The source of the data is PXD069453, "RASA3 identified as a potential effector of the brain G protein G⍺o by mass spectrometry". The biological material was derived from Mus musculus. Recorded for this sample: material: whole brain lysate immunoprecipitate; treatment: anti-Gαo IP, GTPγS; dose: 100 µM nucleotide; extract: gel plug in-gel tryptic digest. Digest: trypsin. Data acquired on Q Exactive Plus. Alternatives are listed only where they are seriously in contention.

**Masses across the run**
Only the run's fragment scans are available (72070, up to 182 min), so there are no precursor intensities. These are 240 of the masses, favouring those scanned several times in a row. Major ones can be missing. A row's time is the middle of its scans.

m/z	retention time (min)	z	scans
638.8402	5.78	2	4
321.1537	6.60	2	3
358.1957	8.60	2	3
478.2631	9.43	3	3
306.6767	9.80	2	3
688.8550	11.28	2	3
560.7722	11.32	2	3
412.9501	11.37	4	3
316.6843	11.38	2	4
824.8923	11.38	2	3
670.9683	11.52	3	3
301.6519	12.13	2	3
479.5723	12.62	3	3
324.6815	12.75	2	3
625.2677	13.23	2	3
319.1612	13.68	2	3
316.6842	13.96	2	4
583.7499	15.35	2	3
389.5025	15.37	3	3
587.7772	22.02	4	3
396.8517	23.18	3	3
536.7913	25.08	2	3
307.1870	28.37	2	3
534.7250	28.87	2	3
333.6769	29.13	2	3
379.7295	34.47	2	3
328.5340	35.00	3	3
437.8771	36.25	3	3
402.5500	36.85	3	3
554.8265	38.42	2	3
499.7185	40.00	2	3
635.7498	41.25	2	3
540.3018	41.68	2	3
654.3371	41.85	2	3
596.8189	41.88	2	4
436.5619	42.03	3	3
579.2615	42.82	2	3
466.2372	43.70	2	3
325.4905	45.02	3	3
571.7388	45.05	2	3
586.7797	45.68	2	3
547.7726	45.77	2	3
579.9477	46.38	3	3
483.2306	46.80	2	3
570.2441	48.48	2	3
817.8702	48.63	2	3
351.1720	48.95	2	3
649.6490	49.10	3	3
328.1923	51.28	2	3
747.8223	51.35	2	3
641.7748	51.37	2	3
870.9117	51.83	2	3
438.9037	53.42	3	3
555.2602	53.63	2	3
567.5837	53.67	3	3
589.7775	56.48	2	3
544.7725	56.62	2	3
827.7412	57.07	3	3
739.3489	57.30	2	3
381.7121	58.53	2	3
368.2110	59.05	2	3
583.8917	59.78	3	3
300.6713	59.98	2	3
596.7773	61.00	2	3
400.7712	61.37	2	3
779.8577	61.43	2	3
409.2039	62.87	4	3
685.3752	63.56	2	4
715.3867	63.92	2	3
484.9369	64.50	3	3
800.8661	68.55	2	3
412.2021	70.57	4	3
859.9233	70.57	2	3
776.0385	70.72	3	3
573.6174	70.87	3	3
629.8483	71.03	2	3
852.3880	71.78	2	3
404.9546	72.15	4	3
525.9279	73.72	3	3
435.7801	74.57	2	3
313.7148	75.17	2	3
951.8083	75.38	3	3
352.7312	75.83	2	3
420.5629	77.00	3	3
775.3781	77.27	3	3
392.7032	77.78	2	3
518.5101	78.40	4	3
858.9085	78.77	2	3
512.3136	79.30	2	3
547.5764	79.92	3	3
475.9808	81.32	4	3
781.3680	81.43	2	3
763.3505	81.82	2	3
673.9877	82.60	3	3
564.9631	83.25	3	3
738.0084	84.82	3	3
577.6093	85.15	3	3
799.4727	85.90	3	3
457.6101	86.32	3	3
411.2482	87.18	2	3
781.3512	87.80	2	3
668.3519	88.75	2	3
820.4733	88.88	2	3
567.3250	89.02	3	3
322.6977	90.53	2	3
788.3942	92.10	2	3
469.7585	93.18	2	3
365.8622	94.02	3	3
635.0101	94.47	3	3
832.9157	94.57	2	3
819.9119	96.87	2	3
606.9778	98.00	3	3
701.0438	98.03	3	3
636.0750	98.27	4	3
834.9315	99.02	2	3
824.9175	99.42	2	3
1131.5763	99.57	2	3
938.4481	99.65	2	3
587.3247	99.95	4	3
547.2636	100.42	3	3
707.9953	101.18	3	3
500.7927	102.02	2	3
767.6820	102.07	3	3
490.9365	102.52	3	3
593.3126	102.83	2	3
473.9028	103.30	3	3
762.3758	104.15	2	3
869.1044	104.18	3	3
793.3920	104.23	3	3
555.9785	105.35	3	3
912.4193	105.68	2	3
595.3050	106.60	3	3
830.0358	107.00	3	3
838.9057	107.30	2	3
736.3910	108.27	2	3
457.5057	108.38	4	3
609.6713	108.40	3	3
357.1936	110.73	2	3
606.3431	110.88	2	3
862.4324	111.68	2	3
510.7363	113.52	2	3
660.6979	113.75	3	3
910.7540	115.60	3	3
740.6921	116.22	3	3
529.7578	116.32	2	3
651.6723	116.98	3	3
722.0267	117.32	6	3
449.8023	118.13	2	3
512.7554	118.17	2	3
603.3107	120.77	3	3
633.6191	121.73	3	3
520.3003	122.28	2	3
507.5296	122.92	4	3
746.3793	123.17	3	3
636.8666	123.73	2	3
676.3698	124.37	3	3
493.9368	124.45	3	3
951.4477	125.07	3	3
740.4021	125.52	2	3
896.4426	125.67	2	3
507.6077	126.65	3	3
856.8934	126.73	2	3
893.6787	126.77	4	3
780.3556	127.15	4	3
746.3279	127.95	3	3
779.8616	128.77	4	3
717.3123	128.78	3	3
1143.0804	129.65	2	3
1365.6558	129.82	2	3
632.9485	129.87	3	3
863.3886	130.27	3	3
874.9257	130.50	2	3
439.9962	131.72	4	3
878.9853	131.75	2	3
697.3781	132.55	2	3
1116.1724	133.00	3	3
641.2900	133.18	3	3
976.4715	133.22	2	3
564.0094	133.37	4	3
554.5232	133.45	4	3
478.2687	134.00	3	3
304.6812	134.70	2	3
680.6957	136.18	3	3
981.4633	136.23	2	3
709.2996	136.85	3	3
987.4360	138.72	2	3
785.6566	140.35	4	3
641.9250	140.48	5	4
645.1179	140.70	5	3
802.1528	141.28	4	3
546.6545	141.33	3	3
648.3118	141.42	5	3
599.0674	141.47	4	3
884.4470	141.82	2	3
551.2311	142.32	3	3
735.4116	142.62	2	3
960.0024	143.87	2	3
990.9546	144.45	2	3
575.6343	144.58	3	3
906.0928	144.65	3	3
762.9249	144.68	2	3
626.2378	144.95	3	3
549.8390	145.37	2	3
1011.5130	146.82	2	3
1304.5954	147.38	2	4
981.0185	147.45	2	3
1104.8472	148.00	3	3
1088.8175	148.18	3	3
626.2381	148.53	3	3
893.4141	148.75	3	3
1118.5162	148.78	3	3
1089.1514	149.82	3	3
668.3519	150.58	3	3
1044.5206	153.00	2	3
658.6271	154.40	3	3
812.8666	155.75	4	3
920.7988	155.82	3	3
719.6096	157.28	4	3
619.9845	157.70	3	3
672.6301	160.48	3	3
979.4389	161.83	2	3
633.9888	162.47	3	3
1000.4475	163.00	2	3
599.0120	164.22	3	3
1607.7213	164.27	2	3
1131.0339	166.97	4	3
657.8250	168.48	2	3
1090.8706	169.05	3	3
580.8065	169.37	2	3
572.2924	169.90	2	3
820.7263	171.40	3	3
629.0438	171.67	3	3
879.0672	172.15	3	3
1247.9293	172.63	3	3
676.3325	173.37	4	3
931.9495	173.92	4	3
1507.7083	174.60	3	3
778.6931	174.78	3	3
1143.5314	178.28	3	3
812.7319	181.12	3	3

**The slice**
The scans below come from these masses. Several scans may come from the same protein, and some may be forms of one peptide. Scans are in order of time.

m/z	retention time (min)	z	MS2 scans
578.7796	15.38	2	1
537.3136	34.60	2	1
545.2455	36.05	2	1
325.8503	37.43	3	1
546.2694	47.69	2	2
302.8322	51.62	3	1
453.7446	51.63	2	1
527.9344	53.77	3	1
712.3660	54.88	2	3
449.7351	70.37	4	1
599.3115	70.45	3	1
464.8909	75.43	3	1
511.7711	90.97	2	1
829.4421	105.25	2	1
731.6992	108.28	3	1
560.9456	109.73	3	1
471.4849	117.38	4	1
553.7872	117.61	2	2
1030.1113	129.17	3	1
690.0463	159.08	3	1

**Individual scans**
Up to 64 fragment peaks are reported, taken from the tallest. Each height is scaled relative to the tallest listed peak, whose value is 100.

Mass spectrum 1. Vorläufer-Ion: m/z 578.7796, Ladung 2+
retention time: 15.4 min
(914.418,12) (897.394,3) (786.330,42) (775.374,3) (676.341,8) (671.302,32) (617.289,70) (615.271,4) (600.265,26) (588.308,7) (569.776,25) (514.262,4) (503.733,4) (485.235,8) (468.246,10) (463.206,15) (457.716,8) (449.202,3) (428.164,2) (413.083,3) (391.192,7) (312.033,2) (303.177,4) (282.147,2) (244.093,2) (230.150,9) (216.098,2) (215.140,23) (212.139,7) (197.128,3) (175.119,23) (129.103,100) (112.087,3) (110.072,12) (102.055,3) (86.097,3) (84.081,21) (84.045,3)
Assignments: y(1)+ +R (175.119), y(2)+ +Q (303.177), y(3)+ +C(+57.02) (463.206), y(4)+ +H (600.265), y(5)+ +A (671.302), y(6)+ +D (786.330), y(7)+ +K (914.418), y(7)++ (457.716), y(8)++ +L (514.262), y(7)-NH3+ (897.394), y(7)-NH3++ (449.202), b(4)-H2O+ (468.246), b(6)-H2O+ (676.341), a(1)+ (102.055), a(2)+ (215.140), p-H2O++ (569.776), immonium E-H2O (84.045), immonium K-NH3 (84.081), immonium L/I (86.097), immonium H (110.072), immonium R-NH3 (112.087)
Proposed sequence: ELKDAHC(+57.02)QR, 0.99
Source protein: Serine/threonine-protein kinase MRCK alpha (Cdc42bpa, Q3UU96)

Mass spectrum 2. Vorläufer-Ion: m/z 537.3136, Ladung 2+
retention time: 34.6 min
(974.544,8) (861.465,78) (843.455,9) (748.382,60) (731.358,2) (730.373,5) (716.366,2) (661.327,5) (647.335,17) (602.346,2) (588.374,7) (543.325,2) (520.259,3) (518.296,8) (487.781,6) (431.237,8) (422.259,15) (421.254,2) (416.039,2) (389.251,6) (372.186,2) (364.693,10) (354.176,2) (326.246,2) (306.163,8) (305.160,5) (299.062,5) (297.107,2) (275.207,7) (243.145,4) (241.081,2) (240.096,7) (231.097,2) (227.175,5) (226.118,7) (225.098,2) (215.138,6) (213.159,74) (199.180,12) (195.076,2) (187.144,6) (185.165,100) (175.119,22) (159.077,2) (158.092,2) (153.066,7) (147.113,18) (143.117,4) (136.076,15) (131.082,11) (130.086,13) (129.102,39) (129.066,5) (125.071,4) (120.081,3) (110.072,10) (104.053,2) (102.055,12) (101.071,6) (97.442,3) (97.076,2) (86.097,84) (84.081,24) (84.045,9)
Assignments: y(1)+ +K (147.113), y(2)+ +K (275.207), y(3)+ +N (389.251), y(4)+ +E (518.296), y(5)+ +E (647.335), y(6)+ +T (748.382), y(7)+ +L (861.465), y(7)++ (431.237), y(8)+ +L (974.544), y(8)++ (487.781), b(2)+ +VL (213.159), b(3)+ +L (326.246), y(1)-H2O+ (129.102), y(1)-NH3+ (130.086), y(6)-H2O+ (730.373), y(6)-NH3+ (731.358), y(7)-H2O+ (843.455), a(2)+ (185.165), int LT-CO (187.144), int LL-CO (199.180), int LT (215.138), int LL (227.175), int TE (231.097), int NK (243.145), int ENK-H2O (354.176), int ENK (372.186), immonium E-H2O (84.045), immonium K-NH3 (84.081), immonium L/I (86.097), immonium E (102.055)
Proposed sequence: VLLTEENKK, 0.99
Source protein: Serine/threonine-protein kinase MRCK alpha (Cdc42bpa, Q3UU96)

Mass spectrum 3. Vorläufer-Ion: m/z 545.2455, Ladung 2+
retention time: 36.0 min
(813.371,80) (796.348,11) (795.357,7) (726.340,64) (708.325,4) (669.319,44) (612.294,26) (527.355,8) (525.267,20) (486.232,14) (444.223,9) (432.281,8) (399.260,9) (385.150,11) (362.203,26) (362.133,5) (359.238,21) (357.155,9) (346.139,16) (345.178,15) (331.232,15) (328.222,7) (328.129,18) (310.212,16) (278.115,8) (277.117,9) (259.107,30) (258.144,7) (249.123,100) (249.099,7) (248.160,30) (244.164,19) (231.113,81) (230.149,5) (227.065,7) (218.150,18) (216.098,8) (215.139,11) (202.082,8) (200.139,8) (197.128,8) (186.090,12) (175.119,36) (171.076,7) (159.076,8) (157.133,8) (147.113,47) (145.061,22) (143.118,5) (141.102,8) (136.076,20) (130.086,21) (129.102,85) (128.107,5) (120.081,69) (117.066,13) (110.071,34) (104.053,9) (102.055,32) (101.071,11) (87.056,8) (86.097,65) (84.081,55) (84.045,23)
Assignments: y(1)+ +K (147.113), y(2)+ +T (248.160), y(3)+ +N (362.203), y(4)+ +Y (525.267), y(5)+ +S (612.294), y(6)+ +G (669.319), y(7)+ +G (726.340), y(8)+ +S (813.371), b(2)+ +EF (277.117), y(1)-H2O+ (129.102), y(1)-NH3+ (130.086), y(2)-H2O+ (230.149), y(3)-NH3+ (345.178), y(7)-H2O+ (708.325), y(8)-H2O+ (795.357), y(8)-NH3+ (796.348), b(2)-H2O+ (259.107), b(3)-H2O+ (346.139), a(1)+ (102.055), a(2)+ (249.123), int SG-CO (117.066), int SG (145.061), int SGG (202.082), int NT (216.098), int YN (278.115), immonium E-H2O (84.045), immonium K-NH3 (84.081), immonium N (87.056), immonium F (120.081), immonium Y (136.076)
Proposed sequence: EFSGGSYNTK, 0.99
Source protein: Serine/threonine-protein kinase MRCK alpha (Cdc42bpa, Q3UU96)

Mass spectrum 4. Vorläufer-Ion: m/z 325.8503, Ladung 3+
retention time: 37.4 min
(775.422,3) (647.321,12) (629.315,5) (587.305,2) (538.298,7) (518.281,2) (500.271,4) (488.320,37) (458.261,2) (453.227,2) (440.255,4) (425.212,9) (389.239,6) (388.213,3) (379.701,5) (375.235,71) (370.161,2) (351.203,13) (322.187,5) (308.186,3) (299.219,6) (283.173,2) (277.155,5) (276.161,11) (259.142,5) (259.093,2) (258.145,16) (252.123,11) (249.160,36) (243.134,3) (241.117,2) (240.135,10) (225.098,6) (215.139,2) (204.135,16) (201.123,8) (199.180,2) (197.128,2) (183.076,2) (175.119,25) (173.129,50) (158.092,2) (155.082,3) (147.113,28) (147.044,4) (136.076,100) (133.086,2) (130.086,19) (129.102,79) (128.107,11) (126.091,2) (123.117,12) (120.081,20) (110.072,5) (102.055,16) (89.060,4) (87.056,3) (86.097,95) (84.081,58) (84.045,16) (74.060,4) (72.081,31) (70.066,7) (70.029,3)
Assignments: y(1)+ +K (147.113), y(1)++ (74.060), y(3)+ +IE (389.239), y(4)+ +E (518.281), y(5)+ +E (647.321), y(6)+ +K (775.422), y(6)++ (388.213), y(6)+++ (259.142), b(2)+ +SL (201.123), b(4)+ +KE (458.261), b(5)+ +E (587.305), y(1)-H2O+ (129.102), y(1)-NH3+ (130.086), y(2)-H2O+ (258.145), y(4)-H2O+ (500.271), y(5)-H2O+ (629.315), y(6)-NH3++ (379.701), b(4)-H2O+ (440.255), a(2)+ (173.129), immonium E-H2O (84.045), immonium K-NH3 (84.081), immonium L/I (86.097), immonium E (102.055)
Proposed sequence: SLKEEIEK, 0.95
Source protein: Serine/threonine-protein kinase MRCK alpha (Cdc42bpa, Q3UU96) (or a close relative)

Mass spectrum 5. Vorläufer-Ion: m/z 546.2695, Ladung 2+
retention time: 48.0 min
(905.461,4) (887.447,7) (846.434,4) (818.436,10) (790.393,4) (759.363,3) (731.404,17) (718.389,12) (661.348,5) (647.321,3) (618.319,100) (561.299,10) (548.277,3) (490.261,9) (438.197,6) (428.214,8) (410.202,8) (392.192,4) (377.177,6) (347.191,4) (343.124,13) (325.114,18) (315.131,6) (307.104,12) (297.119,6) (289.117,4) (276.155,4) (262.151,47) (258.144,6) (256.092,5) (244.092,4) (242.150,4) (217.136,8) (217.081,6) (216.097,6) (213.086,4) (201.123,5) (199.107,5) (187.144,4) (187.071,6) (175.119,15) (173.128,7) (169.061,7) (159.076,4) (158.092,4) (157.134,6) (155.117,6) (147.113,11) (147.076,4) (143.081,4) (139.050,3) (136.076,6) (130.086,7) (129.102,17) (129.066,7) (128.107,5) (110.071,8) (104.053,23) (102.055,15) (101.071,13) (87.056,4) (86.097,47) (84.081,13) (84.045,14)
Assignments: y(1)+ +R (175.119), y(2)+ +S (262.151), y(3)+ +D (377.177), y(4)+ +I (490.261), y(5)+ +A (561.299), y(6)+ +G (618.319), y(7)+ +I (731.404), y(8)+ +S (818.436), y(9)+ +S (905.461), b(2)+ +EG (187.071), y(1)-NH3+ (158.092), b(2)-H2O+ (169.061), b(3)-H2O+ (256.092), b(4)-H2O+ (343.124), a(1)+ (102.055), a(2)+ (159.076), int GA-CO (101.071), int GA (129.066), int SI-CO (173.128), int SI (201.123), int IGA (242.150), int SIG (258.144), immonium E-H2O (84.045), immonium L/I (86.097)
Proposed sequence: EGSSIGAIDSR, 0.99
Source protein: Citrate synthase, mitochondrial (Cs, Q9CZU6)

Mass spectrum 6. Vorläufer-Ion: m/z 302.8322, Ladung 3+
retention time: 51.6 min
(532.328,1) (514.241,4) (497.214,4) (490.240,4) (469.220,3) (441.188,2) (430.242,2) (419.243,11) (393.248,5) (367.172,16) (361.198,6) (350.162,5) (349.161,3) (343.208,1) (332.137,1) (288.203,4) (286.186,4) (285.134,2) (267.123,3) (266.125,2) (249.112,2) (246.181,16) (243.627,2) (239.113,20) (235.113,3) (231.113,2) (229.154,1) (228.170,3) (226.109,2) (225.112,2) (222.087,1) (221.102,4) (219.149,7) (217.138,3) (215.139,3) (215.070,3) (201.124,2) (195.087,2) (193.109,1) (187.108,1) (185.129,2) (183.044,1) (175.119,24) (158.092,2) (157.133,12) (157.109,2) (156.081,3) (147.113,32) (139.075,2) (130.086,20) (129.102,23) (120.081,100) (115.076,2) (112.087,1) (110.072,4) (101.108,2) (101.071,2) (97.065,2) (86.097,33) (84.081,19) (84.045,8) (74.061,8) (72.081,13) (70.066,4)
Assignments: y(1)+ +K (147.113), y(1)++ (74.061), y(2)+ +V (246.181), y(3)+ +F (393.248), b(2)+ +TH (239.113), b(3)+ +Q (367.172), b(4)+ +F (514.241), y(1)-H2O+ (129.102), y(1)-NH3+ (130.086), y(2)-H2O+ (228.170), y(2)-NH3+ (229.154), b(2)-H2O+ (221.102), b(3)-H2O+ (349.161), b(4)-NH3+ (497.214), b(4)-NH3++ (249.112), int HQ (266.125), immonium V (72.081), immonium Q-NH3 (84.045), immonium K-NH3 (84.081), immonium Q (101.071), immonium K (101.108), immonium H (110.072), immonium F (120.081)
Proposed sequence: THQFFVK, 0.99
Source protein: Serine/threonine-protein kinase MRCK alpha (Cdc42bpa, Q3UU96)

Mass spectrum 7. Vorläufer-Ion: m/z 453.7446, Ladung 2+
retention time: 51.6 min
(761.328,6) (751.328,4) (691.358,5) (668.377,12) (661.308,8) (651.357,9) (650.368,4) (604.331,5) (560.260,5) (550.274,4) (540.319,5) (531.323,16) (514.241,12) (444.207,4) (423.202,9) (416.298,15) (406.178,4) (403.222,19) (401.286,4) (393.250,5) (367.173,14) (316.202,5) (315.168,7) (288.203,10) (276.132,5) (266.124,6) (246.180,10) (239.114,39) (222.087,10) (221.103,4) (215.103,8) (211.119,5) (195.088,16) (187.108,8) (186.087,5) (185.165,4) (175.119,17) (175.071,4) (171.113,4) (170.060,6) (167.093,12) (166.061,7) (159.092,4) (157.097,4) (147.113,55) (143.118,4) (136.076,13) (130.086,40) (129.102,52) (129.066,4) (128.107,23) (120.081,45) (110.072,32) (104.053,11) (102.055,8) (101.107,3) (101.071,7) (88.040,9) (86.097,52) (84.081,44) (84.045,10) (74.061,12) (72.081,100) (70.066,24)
The same neutral mass as scan 6, in a different charge state and at about the same time. The peaks in common include that scan's b(2)+, b(3)+, b(4)+, y(1)+, y(2)+ and y(3)+.
Assignments: y(1)+ +K (147.113), y(2)+ +V (246.180), y(3)+ +F (393.250), y(4)+ +F (540.319), y(5)+ +Q (668.377), y(6)++ +H (403.222), b(2)+ +TH (239.114), b(3)+ +Q (367.173), b(4)+ +F (514.241), b(5)+ +F (661.308), y(1)-H2O+ (129.102), y(1)-NH3+ (130.086), b(2)-H2O+ (221.103), a(1)+ (74.061), a(2)+ (211.119), int HQ (266.124), int QF (276.132), int QFF (423.202), int HQFF (560.260), immonium V (72.081), immonium Q-NH3 (84.045), immonium K-NH3 (84.081), immonium Q (101.071), immonium K (101.107), immonium H (110.072), immonium F (120.081)
Proposed sequence: THQFFVK, 0.99
Source protein: Serine/threonine-protein kinase MRCK alpha (Cdc42bpa, Q3UU96)

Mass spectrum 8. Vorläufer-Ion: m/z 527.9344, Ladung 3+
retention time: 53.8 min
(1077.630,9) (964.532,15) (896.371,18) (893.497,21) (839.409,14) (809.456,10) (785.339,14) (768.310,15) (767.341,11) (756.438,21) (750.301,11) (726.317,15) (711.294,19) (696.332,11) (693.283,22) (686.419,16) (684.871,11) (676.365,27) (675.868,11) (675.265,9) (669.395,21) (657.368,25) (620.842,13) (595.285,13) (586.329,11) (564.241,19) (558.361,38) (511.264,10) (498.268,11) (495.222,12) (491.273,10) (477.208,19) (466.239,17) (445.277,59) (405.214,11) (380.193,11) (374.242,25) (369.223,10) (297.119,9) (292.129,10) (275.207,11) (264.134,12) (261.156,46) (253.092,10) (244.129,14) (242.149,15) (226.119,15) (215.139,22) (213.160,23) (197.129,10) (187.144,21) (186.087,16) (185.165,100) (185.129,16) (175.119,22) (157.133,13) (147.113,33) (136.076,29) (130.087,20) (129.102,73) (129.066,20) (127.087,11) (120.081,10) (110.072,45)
Assignments: y(1)+ +K (147.113), y(2)+ +N (261.156), y(3)+ +L (374.242), y(4)+ +A (445.277), y(5)+ +L (558.361), y(6)+ +Q (686.419), b(3)+ +ELH (380.193), b(4)+ +D (495.222), b(6)+ +SE (711.294), b(7)+ +G (768.310), b(8)+ +Q (896.371), y(1)-H2O+ (129.102), y(1)-NH3+ (130.087), y(2)-NH3+ (244.129), y(6)-NH3+ (669.395), b(4)-H2O+ (477.208), b(5)-H2O+ (564.241), b(6)-H2O+ (693.283), b(7)-H2O+ (750.301), a(2)+ (215.139), immonium H (110.072)
Proposed sequence: ELHDSEGQQLALNK, 0.99
Source protein: Serine/threonine-protein kinase MRCK alpha (Cdc42bpa, Q3UU96)

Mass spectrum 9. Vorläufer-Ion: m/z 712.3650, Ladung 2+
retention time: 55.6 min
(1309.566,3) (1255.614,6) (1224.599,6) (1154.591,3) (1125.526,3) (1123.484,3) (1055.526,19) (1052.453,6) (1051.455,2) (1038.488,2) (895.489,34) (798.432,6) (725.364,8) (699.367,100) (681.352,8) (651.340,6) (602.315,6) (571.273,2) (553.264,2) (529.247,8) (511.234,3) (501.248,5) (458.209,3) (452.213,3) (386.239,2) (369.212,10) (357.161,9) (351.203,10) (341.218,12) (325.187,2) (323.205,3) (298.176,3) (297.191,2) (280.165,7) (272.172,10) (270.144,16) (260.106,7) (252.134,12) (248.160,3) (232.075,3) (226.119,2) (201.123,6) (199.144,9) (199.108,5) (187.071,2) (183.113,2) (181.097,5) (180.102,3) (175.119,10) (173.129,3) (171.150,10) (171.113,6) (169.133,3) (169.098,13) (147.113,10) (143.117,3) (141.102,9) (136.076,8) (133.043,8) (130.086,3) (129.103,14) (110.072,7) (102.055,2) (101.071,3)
Assignments: y(1)+ +K (147.113), y(2)+ +T (248.160), y(5)+ +PEQ (602.315), y(6)+ +P (699.367), y(7)+ +V (798.432), y(8)+ +P (895.489), y(9)+ +C(+57.02) (1055.526), y(10)+ +V (1154.591), y(11)+ +T (1255.614), b(2)+ +AP (169.098), b(3)+ +T (270.144), b(4)+ +V (369.212), b(5)+ +C(+57.02) (529.247), b(7)+ +PV (725.364), y(1)-H2O+ (129.103), y(1)-NH3+ (130.086), y(6)-H2O+ (681.352), y(9)-NH3+ (1038.488), b(3)-H2O+ (252.134), b(4)-H2O+ (351.203), b(5)-H2O+ (511.234), a(2)+ (141.102), a(4)+ (341.218), a(5)+ (501.248), int PT-CO (171.113), int TV-CO (173.129), int PT-H2O (181.097), int TV-H2O (183.113), int PT (199.108), int TV (201.123), int VC(+57.02) (260.106), int PTV-H2O (280.165), int PTV (298.176), int VC(+57.02)P (357.161), int PPEQ (452.213), int PTVC(+57.02) (458.209), int PPEQT (553.264), immonium Q (101.071), immonium E (102.055), immonium C(cam) (133.043)
Proposed sequence: APTVC(+57.02)PVPPEQTK, 0.99
Source protein: Serine/threonine-protein kinase MRCK alpha (Cdc42bpa, Q3UU96)

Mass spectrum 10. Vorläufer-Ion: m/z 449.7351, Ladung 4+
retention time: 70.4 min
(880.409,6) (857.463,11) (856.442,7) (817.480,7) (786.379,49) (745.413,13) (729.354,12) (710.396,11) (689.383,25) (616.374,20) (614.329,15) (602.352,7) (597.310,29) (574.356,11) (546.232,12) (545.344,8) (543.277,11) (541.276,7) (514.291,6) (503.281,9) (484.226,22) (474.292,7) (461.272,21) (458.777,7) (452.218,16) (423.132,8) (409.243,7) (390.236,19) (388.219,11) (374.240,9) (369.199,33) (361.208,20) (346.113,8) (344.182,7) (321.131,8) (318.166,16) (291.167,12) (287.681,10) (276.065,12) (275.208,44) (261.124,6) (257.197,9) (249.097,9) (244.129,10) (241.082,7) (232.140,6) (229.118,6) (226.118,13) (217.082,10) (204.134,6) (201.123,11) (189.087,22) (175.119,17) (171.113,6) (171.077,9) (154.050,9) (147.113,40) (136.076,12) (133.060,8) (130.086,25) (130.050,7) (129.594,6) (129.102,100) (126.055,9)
Assignments: y(1)+ +K (147.113), y(2)+ +K (275.208), y(3)+ +D (390.236), y(4)+ +A (461.272), y(5)+ +L (574.356), y(5)++ (287.681), y(6)+ +D (689.383), y(7)+ +K (817.480), y(7)++ (409.243), y(8)++ +V (458.777), y(1)-H2O+ (129.102), y(1)-NH3+ (130.086), y(2)-H2O+ (257.197), y(2)-NH3++ (129.594), y(9)-H2O++ (514.291)
Proposed sequence: NQHLEEEVKDLADKK, 0.99
Source protein: Serine/threonine-protein kinase MRCK alpha (Cdc42bpa, Q3UU96)

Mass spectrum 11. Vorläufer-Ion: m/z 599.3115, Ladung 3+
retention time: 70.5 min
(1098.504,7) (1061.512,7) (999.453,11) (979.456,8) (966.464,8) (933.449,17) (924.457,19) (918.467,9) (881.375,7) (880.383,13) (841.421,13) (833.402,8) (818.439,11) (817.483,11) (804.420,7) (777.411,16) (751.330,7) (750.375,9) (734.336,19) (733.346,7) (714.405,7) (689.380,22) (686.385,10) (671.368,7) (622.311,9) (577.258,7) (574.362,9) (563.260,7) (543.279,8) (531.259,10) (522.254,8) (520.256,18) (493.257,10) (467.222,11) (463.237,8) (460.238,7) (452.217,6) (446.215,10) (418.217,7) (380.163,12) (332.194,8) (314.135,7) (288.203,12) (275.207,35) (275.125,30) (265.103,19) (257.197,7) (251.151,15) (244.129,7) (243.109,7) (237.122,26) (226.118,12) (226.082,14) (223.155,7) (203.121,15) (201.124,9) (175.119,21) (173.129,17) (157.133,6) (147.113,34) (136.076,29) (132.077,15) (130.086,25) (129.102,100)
Same neutral mass as scan 10, at another charge and at about the same time. The peaks in common include scan 10's y(1)+, y(2)+, y(5)+, y(6)+ and y(7)+.
Assignments: y(1)+ +K (147.113), y(2)+ +K (275.207), y(5)+ +LAD (574.362), y(6)+ +D (689.380), y(7)+ +K (817.483), y(13)++ (777.411), b(2)+ +NQ (243.109), b(3)+ +H (380.163), b(4)+ +L (493.257), b(6)+ +EE (751.330), b(7)+ +E (880.383), b(8)+ +V (979.456), y(1)-H2O+ (129.102), y(1)-NH3+ (130.086), y(2)-H2O+ (257.197), y(6)-H2O+ (671.368), b(2)-NH3+ (226.082)
Proposed sequence: NQHLEEEVKDLADKK, 0.99
Source protein: Serine/threonine-protein kinase MRCK alpha (Cdc42bpa, Q3UU96)

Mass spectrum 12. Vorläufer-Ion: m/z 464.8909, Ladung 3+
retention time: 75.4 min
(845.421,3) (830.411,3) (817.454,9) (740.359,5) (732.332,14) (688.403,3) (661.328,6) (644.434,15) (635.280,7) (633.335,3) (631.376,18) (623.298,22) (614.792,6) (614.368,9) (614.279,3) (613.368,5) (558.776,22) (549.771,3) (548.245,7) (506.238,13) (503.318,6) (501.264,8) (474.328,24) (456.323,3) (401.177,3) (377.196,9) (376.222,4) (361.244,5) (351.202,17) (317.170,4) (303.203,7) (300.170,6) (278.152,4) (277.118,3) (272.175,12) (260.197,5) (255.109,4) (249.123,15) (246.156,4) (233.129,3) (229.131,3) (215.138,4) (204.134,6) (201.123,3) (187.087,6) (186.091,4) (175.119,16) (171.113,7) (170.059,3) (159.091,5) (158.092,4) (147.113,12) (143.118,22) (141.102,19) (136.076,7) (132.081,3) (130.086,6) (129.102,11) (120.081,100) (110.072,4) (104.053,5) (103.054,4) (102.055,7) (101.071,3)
Assignments: y(1)+ +R (175.119), y(2)+ +A (246.156), y(3)+ +M (377.196), y(4)+ +E (506.238), y(5)+ +E (635.280), y(6)+ +P (732.332), y(7)+ +L (845.421), y(8)++ +R (501.264), y(9)++ +D (558.776), y(10)++ +E (623.298), b(2)+ +FE (277.118), b(4)+ +DR (548.245), b(5)+ +L (661.328), y(1)-NH3+ (158.092), y(2)-NH3+ (229.131), y(9)-H2O++ (549.771), a(2)+ (249.123), a(5)+ (633.335), int EDR (401.177), immonium E (102.055), immonium M (104.053), immonium F (120.081)
Proposed sequence: FEDRLPEEMAR, 0.99
Source protein: Serine/threonine-protein kinase MRCK alpha (Cdc42bpa, Q3UU96)
Likely also present: LWQTVVGK (2+, m/z 465.78): y(1)+ (147.113), y(2)+ (204.134), b(2)+ (300.170), y(3)+ (303.203), y(5)+ (503.318), y(6)+ (631.376), y(7)+ (817.454)

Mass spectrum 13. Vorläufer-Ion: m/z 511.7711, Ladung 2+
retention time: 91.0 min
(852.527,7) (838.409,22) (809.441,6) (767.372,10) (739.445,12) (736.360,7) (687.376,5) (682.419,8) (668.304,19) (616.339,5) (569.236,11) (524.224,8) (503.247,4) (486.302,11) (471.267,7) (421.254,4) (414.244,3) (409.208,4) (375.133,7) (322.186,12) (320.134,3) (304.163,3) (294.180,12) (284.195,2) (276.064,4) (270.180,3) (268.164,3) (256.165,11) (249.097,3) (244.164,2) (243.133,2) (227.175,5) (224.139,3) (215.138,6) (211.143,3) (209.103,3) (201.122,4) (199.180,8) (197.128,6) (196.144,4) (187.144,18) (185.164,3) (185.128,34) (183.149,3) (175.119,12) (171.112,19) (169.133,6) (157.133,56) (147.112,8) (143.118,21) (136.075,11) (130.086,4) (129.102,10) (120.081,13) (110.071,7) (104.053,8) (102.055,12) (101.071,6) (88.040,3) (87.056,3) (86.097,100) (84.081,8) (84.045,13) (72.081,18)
Assignments: y(1)+ +K (147.112), y(2)+ +F (294.180), y(3)+ +D (409.208), y(4)+ +C(+57.02) (569.236), y(5)+ +V (668.304), y(6)+ +V (767.372), y(7)+ +A (838.409), b(2)+ +AL (185.128), b(3)+ +A (256.165), y(1)-H2O+ (129.102), y(1)-NH3+ (130.086), a(2)+ (157.133), int AV-CO (143.118), int AV (171.112), int AVV (270.180), int C(+57.02)D (276.064), int LAV (284.195), int VC(+57.02)D (375.133), immonium V (72.081), immonium K-NH3 (84.081), immonium L/I (86.097), immonium D (88.040), immonium F (120.081)
Proposed sequence: ALAVVC(+57.02)DFK, 0.99
Source protein: Serine/threonine-protein kinase MRCK alpha (Cdc42bpa, Q3UU96)

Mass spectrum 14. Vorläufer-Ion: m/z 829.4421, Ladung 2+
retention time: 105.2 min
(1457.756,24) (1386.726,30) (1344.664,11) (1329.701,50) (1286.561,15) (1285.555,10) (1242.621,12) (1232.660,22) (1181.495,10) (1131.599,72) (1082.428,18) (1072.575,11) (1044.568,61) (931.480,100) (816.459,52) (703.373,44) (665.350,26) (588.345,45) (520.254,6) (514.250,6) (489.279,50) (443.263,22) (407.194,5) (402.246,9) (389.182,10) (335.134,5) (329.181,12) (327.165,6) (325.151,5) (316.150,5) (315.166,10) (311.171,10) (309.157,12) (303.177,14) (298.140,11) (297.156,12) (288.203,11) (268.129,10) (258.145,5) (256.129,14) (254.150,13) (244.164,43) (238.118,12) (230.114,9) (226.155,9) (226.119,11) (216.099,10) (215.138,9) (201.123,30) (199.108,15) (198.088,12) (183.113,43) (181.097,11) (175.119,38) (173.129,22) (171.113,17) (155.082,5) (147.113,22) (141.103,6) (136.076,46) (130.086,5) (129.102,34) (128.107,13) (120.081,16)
Assignments: y(1)+ +R (175.119), y(2)+ +Q (303.177), y(3)+ +V (402.246), y(4)+ +S (489.279), y(5)+ +V (588.345), y(6)+ +D (703.373), y(7)+ +L (816.459), y(8)+ +D (931.480), y(9)+ +L (1044.568), y(10)+ +S (1131.599), y(11)+ +T (1232.660), y(12)+ +P (1329.701), y(12)++ (665.350), y(13)+ +G (1386.726), y(14)+ +A (1457.756), b(2)+ +VT (201.123), b(4)+ +AG (329.181), b(2)-H2O+ (183.113), b(3)-H2O+ (254.150), b(4)-H2O+ (311.171), a(2)+ (173.129), a(3)+ (244.164), int GP (155.082), int PT-CO (171.113), int PT-H2O (181.097), int PT (199.108), int AGP (226.119), int TAG (230.114), int GPT-H2O (238.118), int GPT (256.129), int SVQ-H2O (297.156), int SLD-H2O (298.140), int SVQ (315.166), int SLD (316.150), int TAGP (327.165), int PTSLD (514.250)
Proposed sequence: VTAGPTSLDLDVSVQR, 0.99
Source protein: Serine/threonine-protein kinase MRCK alpha (Cdc42bpa, Q3UU96)

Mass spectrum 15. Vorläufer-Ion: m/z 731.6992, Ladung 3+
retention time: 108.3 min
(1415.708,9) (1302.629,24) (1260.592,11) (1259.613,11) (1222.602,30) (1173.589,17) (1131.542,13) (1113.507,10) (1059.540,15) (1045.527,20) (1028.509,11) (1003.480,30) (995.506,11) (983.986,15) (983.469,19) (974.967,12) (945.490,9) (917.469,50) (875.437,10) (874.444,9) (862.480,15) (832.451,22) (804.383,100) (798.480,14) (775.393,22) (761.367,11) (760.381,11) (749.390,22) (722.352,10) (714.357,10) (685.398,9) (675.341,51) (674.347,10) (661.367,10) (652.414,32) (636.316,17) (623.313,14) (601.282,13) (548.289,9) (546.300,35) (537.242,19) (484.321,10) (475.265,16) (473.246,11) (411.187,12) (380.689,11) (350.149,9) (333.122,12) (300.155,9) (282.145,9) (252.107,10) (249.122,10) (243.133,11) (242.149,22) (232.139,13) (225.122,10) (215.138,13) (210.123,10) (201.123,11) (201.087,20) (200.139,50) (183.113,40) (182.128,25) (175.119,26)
Assignments: y(1)+ +R (175.119), y(4)+ +NSV (475.265), y(5)+ +A (546.300), y(6)+ +E (675.341), y(7)+ +E (804.383), y(8)+ +L (917.469), y(9)+ +Q (1045.527), y(10)+ +Q (1173.589), y(11)+ +E (1302.629), y(12)+ +L (1415.708), y(9)-NH3+ (1028.509), y(17)-NH3++ (974.967), b(2)-H2O+ (210.123), b(3)-NH3+ (282.145), b(4)-NH3+ (411.187), b(6)-H2O+ (623.313), b(7)-H2O+ (760.381), b(7)-NH3+ (761.367), b(7)-H2O++ (380.689), b(8)-NH3+ (874.444), b(9)-NH3+ (1003.480), b(10)-NH3+ (1131.542), b(11)-NH3+ (1259.613), a(2)+ (200.139), int AE (201.087), int LE-CO (215.138), int LE-H2O (225.122), int QL (242.149), int LE (243.133), int NH (252.107), int VAE (300.155)
Proposed sequence: QVAEVNHLEQQLEEANSVR, 0.99
Source protein: Serine/threonine-protein kinase MRCK alpha (Cdc42bpa, Q3UU96)

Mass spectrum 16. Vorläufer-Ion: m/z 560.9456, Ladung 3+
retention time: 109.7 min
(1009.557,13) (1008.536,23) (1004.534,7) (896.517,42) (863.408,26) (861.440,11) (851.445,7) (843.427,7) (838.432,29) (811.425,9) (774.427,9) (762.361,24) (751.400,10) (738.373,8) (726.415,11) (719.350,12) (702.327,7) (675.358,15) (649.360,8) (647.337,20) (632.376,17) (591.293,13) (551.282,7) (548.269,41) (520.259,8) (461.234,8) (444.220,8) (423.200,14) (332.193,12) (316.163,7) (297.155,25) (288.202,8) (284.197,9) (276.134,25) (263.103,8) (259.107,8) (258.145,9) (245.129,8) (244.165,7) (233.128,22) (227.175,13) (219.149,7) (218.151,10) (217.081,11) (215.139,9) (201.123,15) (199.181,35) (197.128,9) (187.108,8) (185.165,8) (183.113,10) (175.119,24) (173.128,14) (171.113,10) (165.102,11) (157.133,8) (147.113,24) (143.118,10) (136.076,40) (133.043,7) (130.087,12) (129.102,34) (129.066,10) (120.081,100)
Assignments: y(1)+ +K (147.113), y(2)+ +A (218.151), y(3)+ +N (332.193), y(4)+ +E (461.234), y(5)+ +S (548.269), y(6)+ +V (647.337), y(7)+ +D (762.361), y(8)+ +T (863.408), b(2)+ +FQ (276.134), b(3)+ +F (423.200), b(4)+ +P (520.259), b(5)+ +A (591.293), b(6)+ +Q (719.350), y(1)-H2O+ (129.102), y(1)-NH3+ (130.087), y(2)-NH3+ (201.123), b(2)-NH3+ (259.107), b(6)-NH3+ (702.327), int PAQ (297.155), int FPA (316.163), immonium F (120.081)
Proposed sequence: FQFPAQVTDVSENAK, 0.99
Source protein: Serine/threonine-protein kinase MRCK alpha (Cdc42bpa, Q3UU96)

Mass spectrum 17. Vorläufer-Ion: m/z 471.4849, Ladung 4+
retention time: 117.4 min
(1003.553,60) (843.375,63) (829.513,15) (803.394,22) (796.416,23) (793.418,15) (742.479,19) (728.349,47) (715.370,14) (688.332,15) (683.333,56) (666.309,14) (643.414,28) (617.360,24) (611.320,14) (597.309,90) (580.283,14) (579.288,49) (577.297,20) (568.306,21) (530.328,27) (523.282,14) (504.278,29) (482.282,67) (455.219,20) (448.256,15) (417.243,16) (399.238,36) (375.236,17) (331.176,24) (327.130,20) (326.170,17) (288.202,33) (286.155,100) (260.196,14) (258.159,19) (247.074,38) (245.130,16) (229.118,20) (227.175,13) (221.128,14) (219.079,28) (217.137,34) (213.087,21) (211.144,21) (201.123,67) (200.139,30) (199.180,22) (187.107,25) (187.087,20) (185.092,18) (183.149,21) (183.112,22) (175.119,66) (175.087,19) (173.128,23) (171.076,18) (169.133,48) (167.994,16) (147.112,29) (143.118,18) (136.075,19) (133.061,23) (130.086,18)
Assignments: y(1)+ +R (175.119), y(2)+ +I (288.202), y(4)+ +GH (482.282), y(5)+ +N(+0.98) (597.309), y(6)+ +M (728.349), y(7)+ +D (843.375), b(2)+ +DI (229.118), b(6)+ (683.333), b(7)+ +I (796.416), y(5)-NH3+ (580.283), b(6)-NH3+ (666.309), a(2)+ (201.123), int PDN (327.130)
Proposed sequence: DIKPDNILMDMN(+0.98)GHIR, 0.99
Source protein: Serine/threonine-protein kinase MRCK alpha (Cdc42bpa, Q3UU96)

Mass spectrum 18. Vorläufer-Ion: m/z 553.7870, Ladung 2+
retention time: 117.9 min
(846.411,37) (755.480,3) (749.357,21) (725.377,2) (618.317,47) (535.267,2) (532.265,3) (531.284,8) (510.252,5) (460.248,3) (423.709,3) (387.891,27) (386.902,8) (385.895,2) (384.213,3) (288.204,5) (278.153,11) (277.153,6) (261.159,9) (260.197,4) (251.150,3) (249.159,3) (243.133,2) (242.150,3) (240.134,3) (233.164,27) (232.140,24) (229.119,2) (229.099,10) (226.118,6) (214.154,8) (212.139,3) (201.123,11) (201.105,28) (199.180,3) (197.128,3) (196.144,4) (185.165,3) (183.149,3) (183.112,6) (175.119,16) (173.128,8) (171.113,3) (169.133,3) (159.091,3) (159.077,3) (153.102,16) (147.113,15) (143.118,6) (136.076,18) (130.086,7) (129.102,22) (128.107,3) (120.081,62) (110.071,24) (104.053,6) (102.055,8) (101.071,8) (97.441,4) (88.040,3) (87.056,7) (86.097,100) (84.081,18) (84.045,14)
Assignments: y(1)+ +R (175.119), y(2)+ +G (232.140), y(4)+ +LD (460.248), y(5)+ +A (531.284), y(6)+ +S (618.317), y(7)+ +M (749.357), y(8)+ +P (846.411), y(8)++ (423.709), b(2)+ +LF (261.159), a(2)+ (233.164), int SA (159.077), int PM-CO (201.105), int LD-CO (201.123), int PM (229.099), int LD (229.119), immonium L/I (86.097), immonium D (88.040), immonium M (104.053), immonium F (120.081)
Proposed sequence: LFPMSALDGR, 0.99
Source protein: Serine/threonine-protein kinase MRCK alpha (Cdc42bpa, Q3UU96)

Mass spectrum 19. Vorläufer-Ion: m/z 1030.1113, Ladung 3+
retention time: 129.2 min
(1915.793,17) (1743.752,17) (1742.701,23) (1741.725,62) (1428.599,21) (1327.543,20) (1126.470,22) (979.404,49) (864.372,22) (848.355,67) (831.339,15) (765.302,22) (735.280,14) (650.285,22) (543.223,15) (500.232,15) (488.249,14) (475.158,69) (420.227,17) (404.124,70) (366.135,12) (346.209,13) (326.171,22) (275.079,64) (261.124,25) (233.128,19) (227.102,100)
Assignments: y(3)+ +C(+57.02)LK (420.227), y(5)+ +DD (650.285), y(6)+ +D (765.302), y(7)+ +V (864.372), y(8)+ +D (979.404), y(9)+ +F (1126.470), y(11)+ +SN (1327.543), y(12)+ +T (1428.599), y(15)+ +PTD (1741.725), y(17)+ +SS (1915.793), b(2)+ +NC(+57.02) (275.079), b(3)+ +E (404.124), b(4)+ +A (475.158), b(6)+ +PY (735.280), b(7)+ +I (848.355), b(7)-NH3+ (831.339), b(16)-H2O+ (1743.752), int PE (227.102), int PY-CO (233.128), int PY (261.124), int PEV (326.171), int PEVSS (500.232)
Proposed sequence: NC(+57.02)EAPYIPEVSSPTDTSNFDVDDDC(+57.02)LK, 0.90
Source protein: Serine/threonine-protein kinase MRCK alpha (Cdc42bpa, Q3UU96)

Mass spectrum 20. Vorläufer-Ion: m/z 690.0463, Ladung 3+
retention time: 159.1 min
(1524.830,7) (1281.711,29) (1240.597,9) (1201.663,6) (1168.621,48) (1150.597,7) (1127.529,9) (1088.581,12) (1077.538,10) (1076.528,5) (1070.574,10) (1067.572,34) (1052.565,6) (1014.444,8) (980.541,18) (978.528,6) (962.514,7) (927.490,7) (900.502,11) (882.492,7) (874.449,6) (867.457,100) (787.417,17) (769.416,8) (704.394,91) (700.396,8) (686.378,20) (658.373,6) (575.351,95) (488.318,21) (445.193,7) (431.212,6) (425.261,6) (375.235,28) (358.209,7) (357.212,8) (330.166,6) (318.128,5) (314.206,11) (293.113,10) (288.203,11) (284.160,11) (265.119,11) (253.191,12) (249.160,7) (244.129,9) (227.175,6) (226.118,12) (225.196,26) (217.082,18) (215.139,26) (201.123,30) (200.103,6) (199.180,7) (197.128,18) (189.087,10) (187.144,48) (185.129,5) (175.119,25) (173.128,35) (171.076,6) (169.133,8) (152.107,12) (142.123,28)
Assignments: y(1)+ +R (175.119), y(2)+ +L (288.203), y(3)+ +S (375.235), y(4)+ +L (488.318), y(5)+ +S (575.351), y(6)+ +E (704.394), y(7)+ +Y (867.457), y(8)+ +L (980.541), y(9)+ +S (1067.572), y(10)+ +T (1168.621), y(11)+ +L (1281.711), y(13)+ +DK (1524.830), y(16)++ +SEL (927.490), b(2)+ +LT (215.139), b(4)+ +SE (431.212), b(7)+ +LDK (787.417), b(8)+ +L (900.502), b(10)+ +TS (1088.581), b(11)+ +L (1201.663), y(3)-NH3+ (358.209), y(6)-H2O+ (686.378), b(2)-H2O+ (197.128), b(3)-H2O+ (284.160), b(7)-H2O+ (769.416), b(8)-H2O+ (882.492), b(10)-H2O+ (1070.574), a(2)+ (187.144), int TS-H2O (171.076), int SL-CO (173.128), int TS (189.087), int SL (201.123), int SE (217.082), int DK (244.129), int YE-CO (265.119), int YE (293.113), int LSL (314.206), int TSE (318.128), int SEL (330.166), int LDK (357.212), int SELD (445.193)
Proposed sequence: LTSELDKLTSLYESLSLR, 0.99
Source protein: Serine/threonine-protein kinase MRCK alpha (Cdc42bpa, Q3UU96)

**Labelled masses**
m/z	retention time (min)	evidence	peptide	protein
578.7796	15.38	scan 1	ELKDAHC(+57.02)QR	Cdc42bpa
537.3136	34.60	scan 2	VLLTEENKK	Cdc42bpa
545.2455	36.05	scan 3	EFSGGSYNTK	Cdc42bpa
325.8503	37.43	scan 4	SLKEEIEK	Cdc42bpa (or a close relative)
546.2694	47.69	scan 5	EGSSIGAIDSR	Cs
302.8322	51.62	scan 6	THQFFVK	Cdc42bpa
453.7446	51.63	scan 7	THQFFVK	Cdc42bpa
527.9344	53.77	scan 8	ELHDSEGQQLALNK	Cdc42bpa
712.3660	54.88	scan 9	APTVC(+57.02)PVPPEQTK	Cdc42bpa
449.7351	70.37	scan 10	NQHLEEEVKDLADKK	Cdc42bpa
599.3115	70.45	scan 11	NQHLEEEVKDLADKK	Cdc42bpa
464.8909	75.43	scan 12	FEDRLPEEMAR	Cdc42bpa
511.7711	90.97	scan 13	ALAVVC(+57.02)DFK	Cdc42bpa
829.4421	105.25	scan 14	VTAGPTSLDLDVSVQR	Cdc42bpa
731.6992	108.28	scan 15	QVAEVNHLEQQLEEANSVR	Cdc42bpa
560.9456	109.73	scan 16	FQFPAQVTDVSENAK	Cdc42bpa
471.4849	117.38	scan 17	DIKPDNILMDMN(+0.98)GHIR	Cdc42bpa
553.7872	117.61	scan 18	LFPMSALDGR	Cdc42bpa
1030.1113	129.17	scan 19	NC(+57.02)EAPYIPEVSSPTDTSNFDVDDDC(+57.02)LK	Cdc42bpa
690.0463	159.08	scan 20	LTSELDKLTSLYESLSLR	Cdc42bpa

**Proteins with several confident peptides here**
- Scans 1, 2, 3, 4, 6, 7, 8, 9, 10, 11, 12, 13, 14, 15, 16, 17, 18, 19 and 20: 17 peptides of Serine/threonine-protein kinase MRCK alpha (Cdc42bpa, Q3UU96). These scans cover residues 169-179, 201-216, 301-315, 353-379, 418-433, 491-498, 502-520, 564-572, 721-734, 770-811, 999-1005, 1045-1057, 1091-1099, 1279-1288 and 1636-1645 of its 1719 residues. 1 of the peptides could also come from a close relative.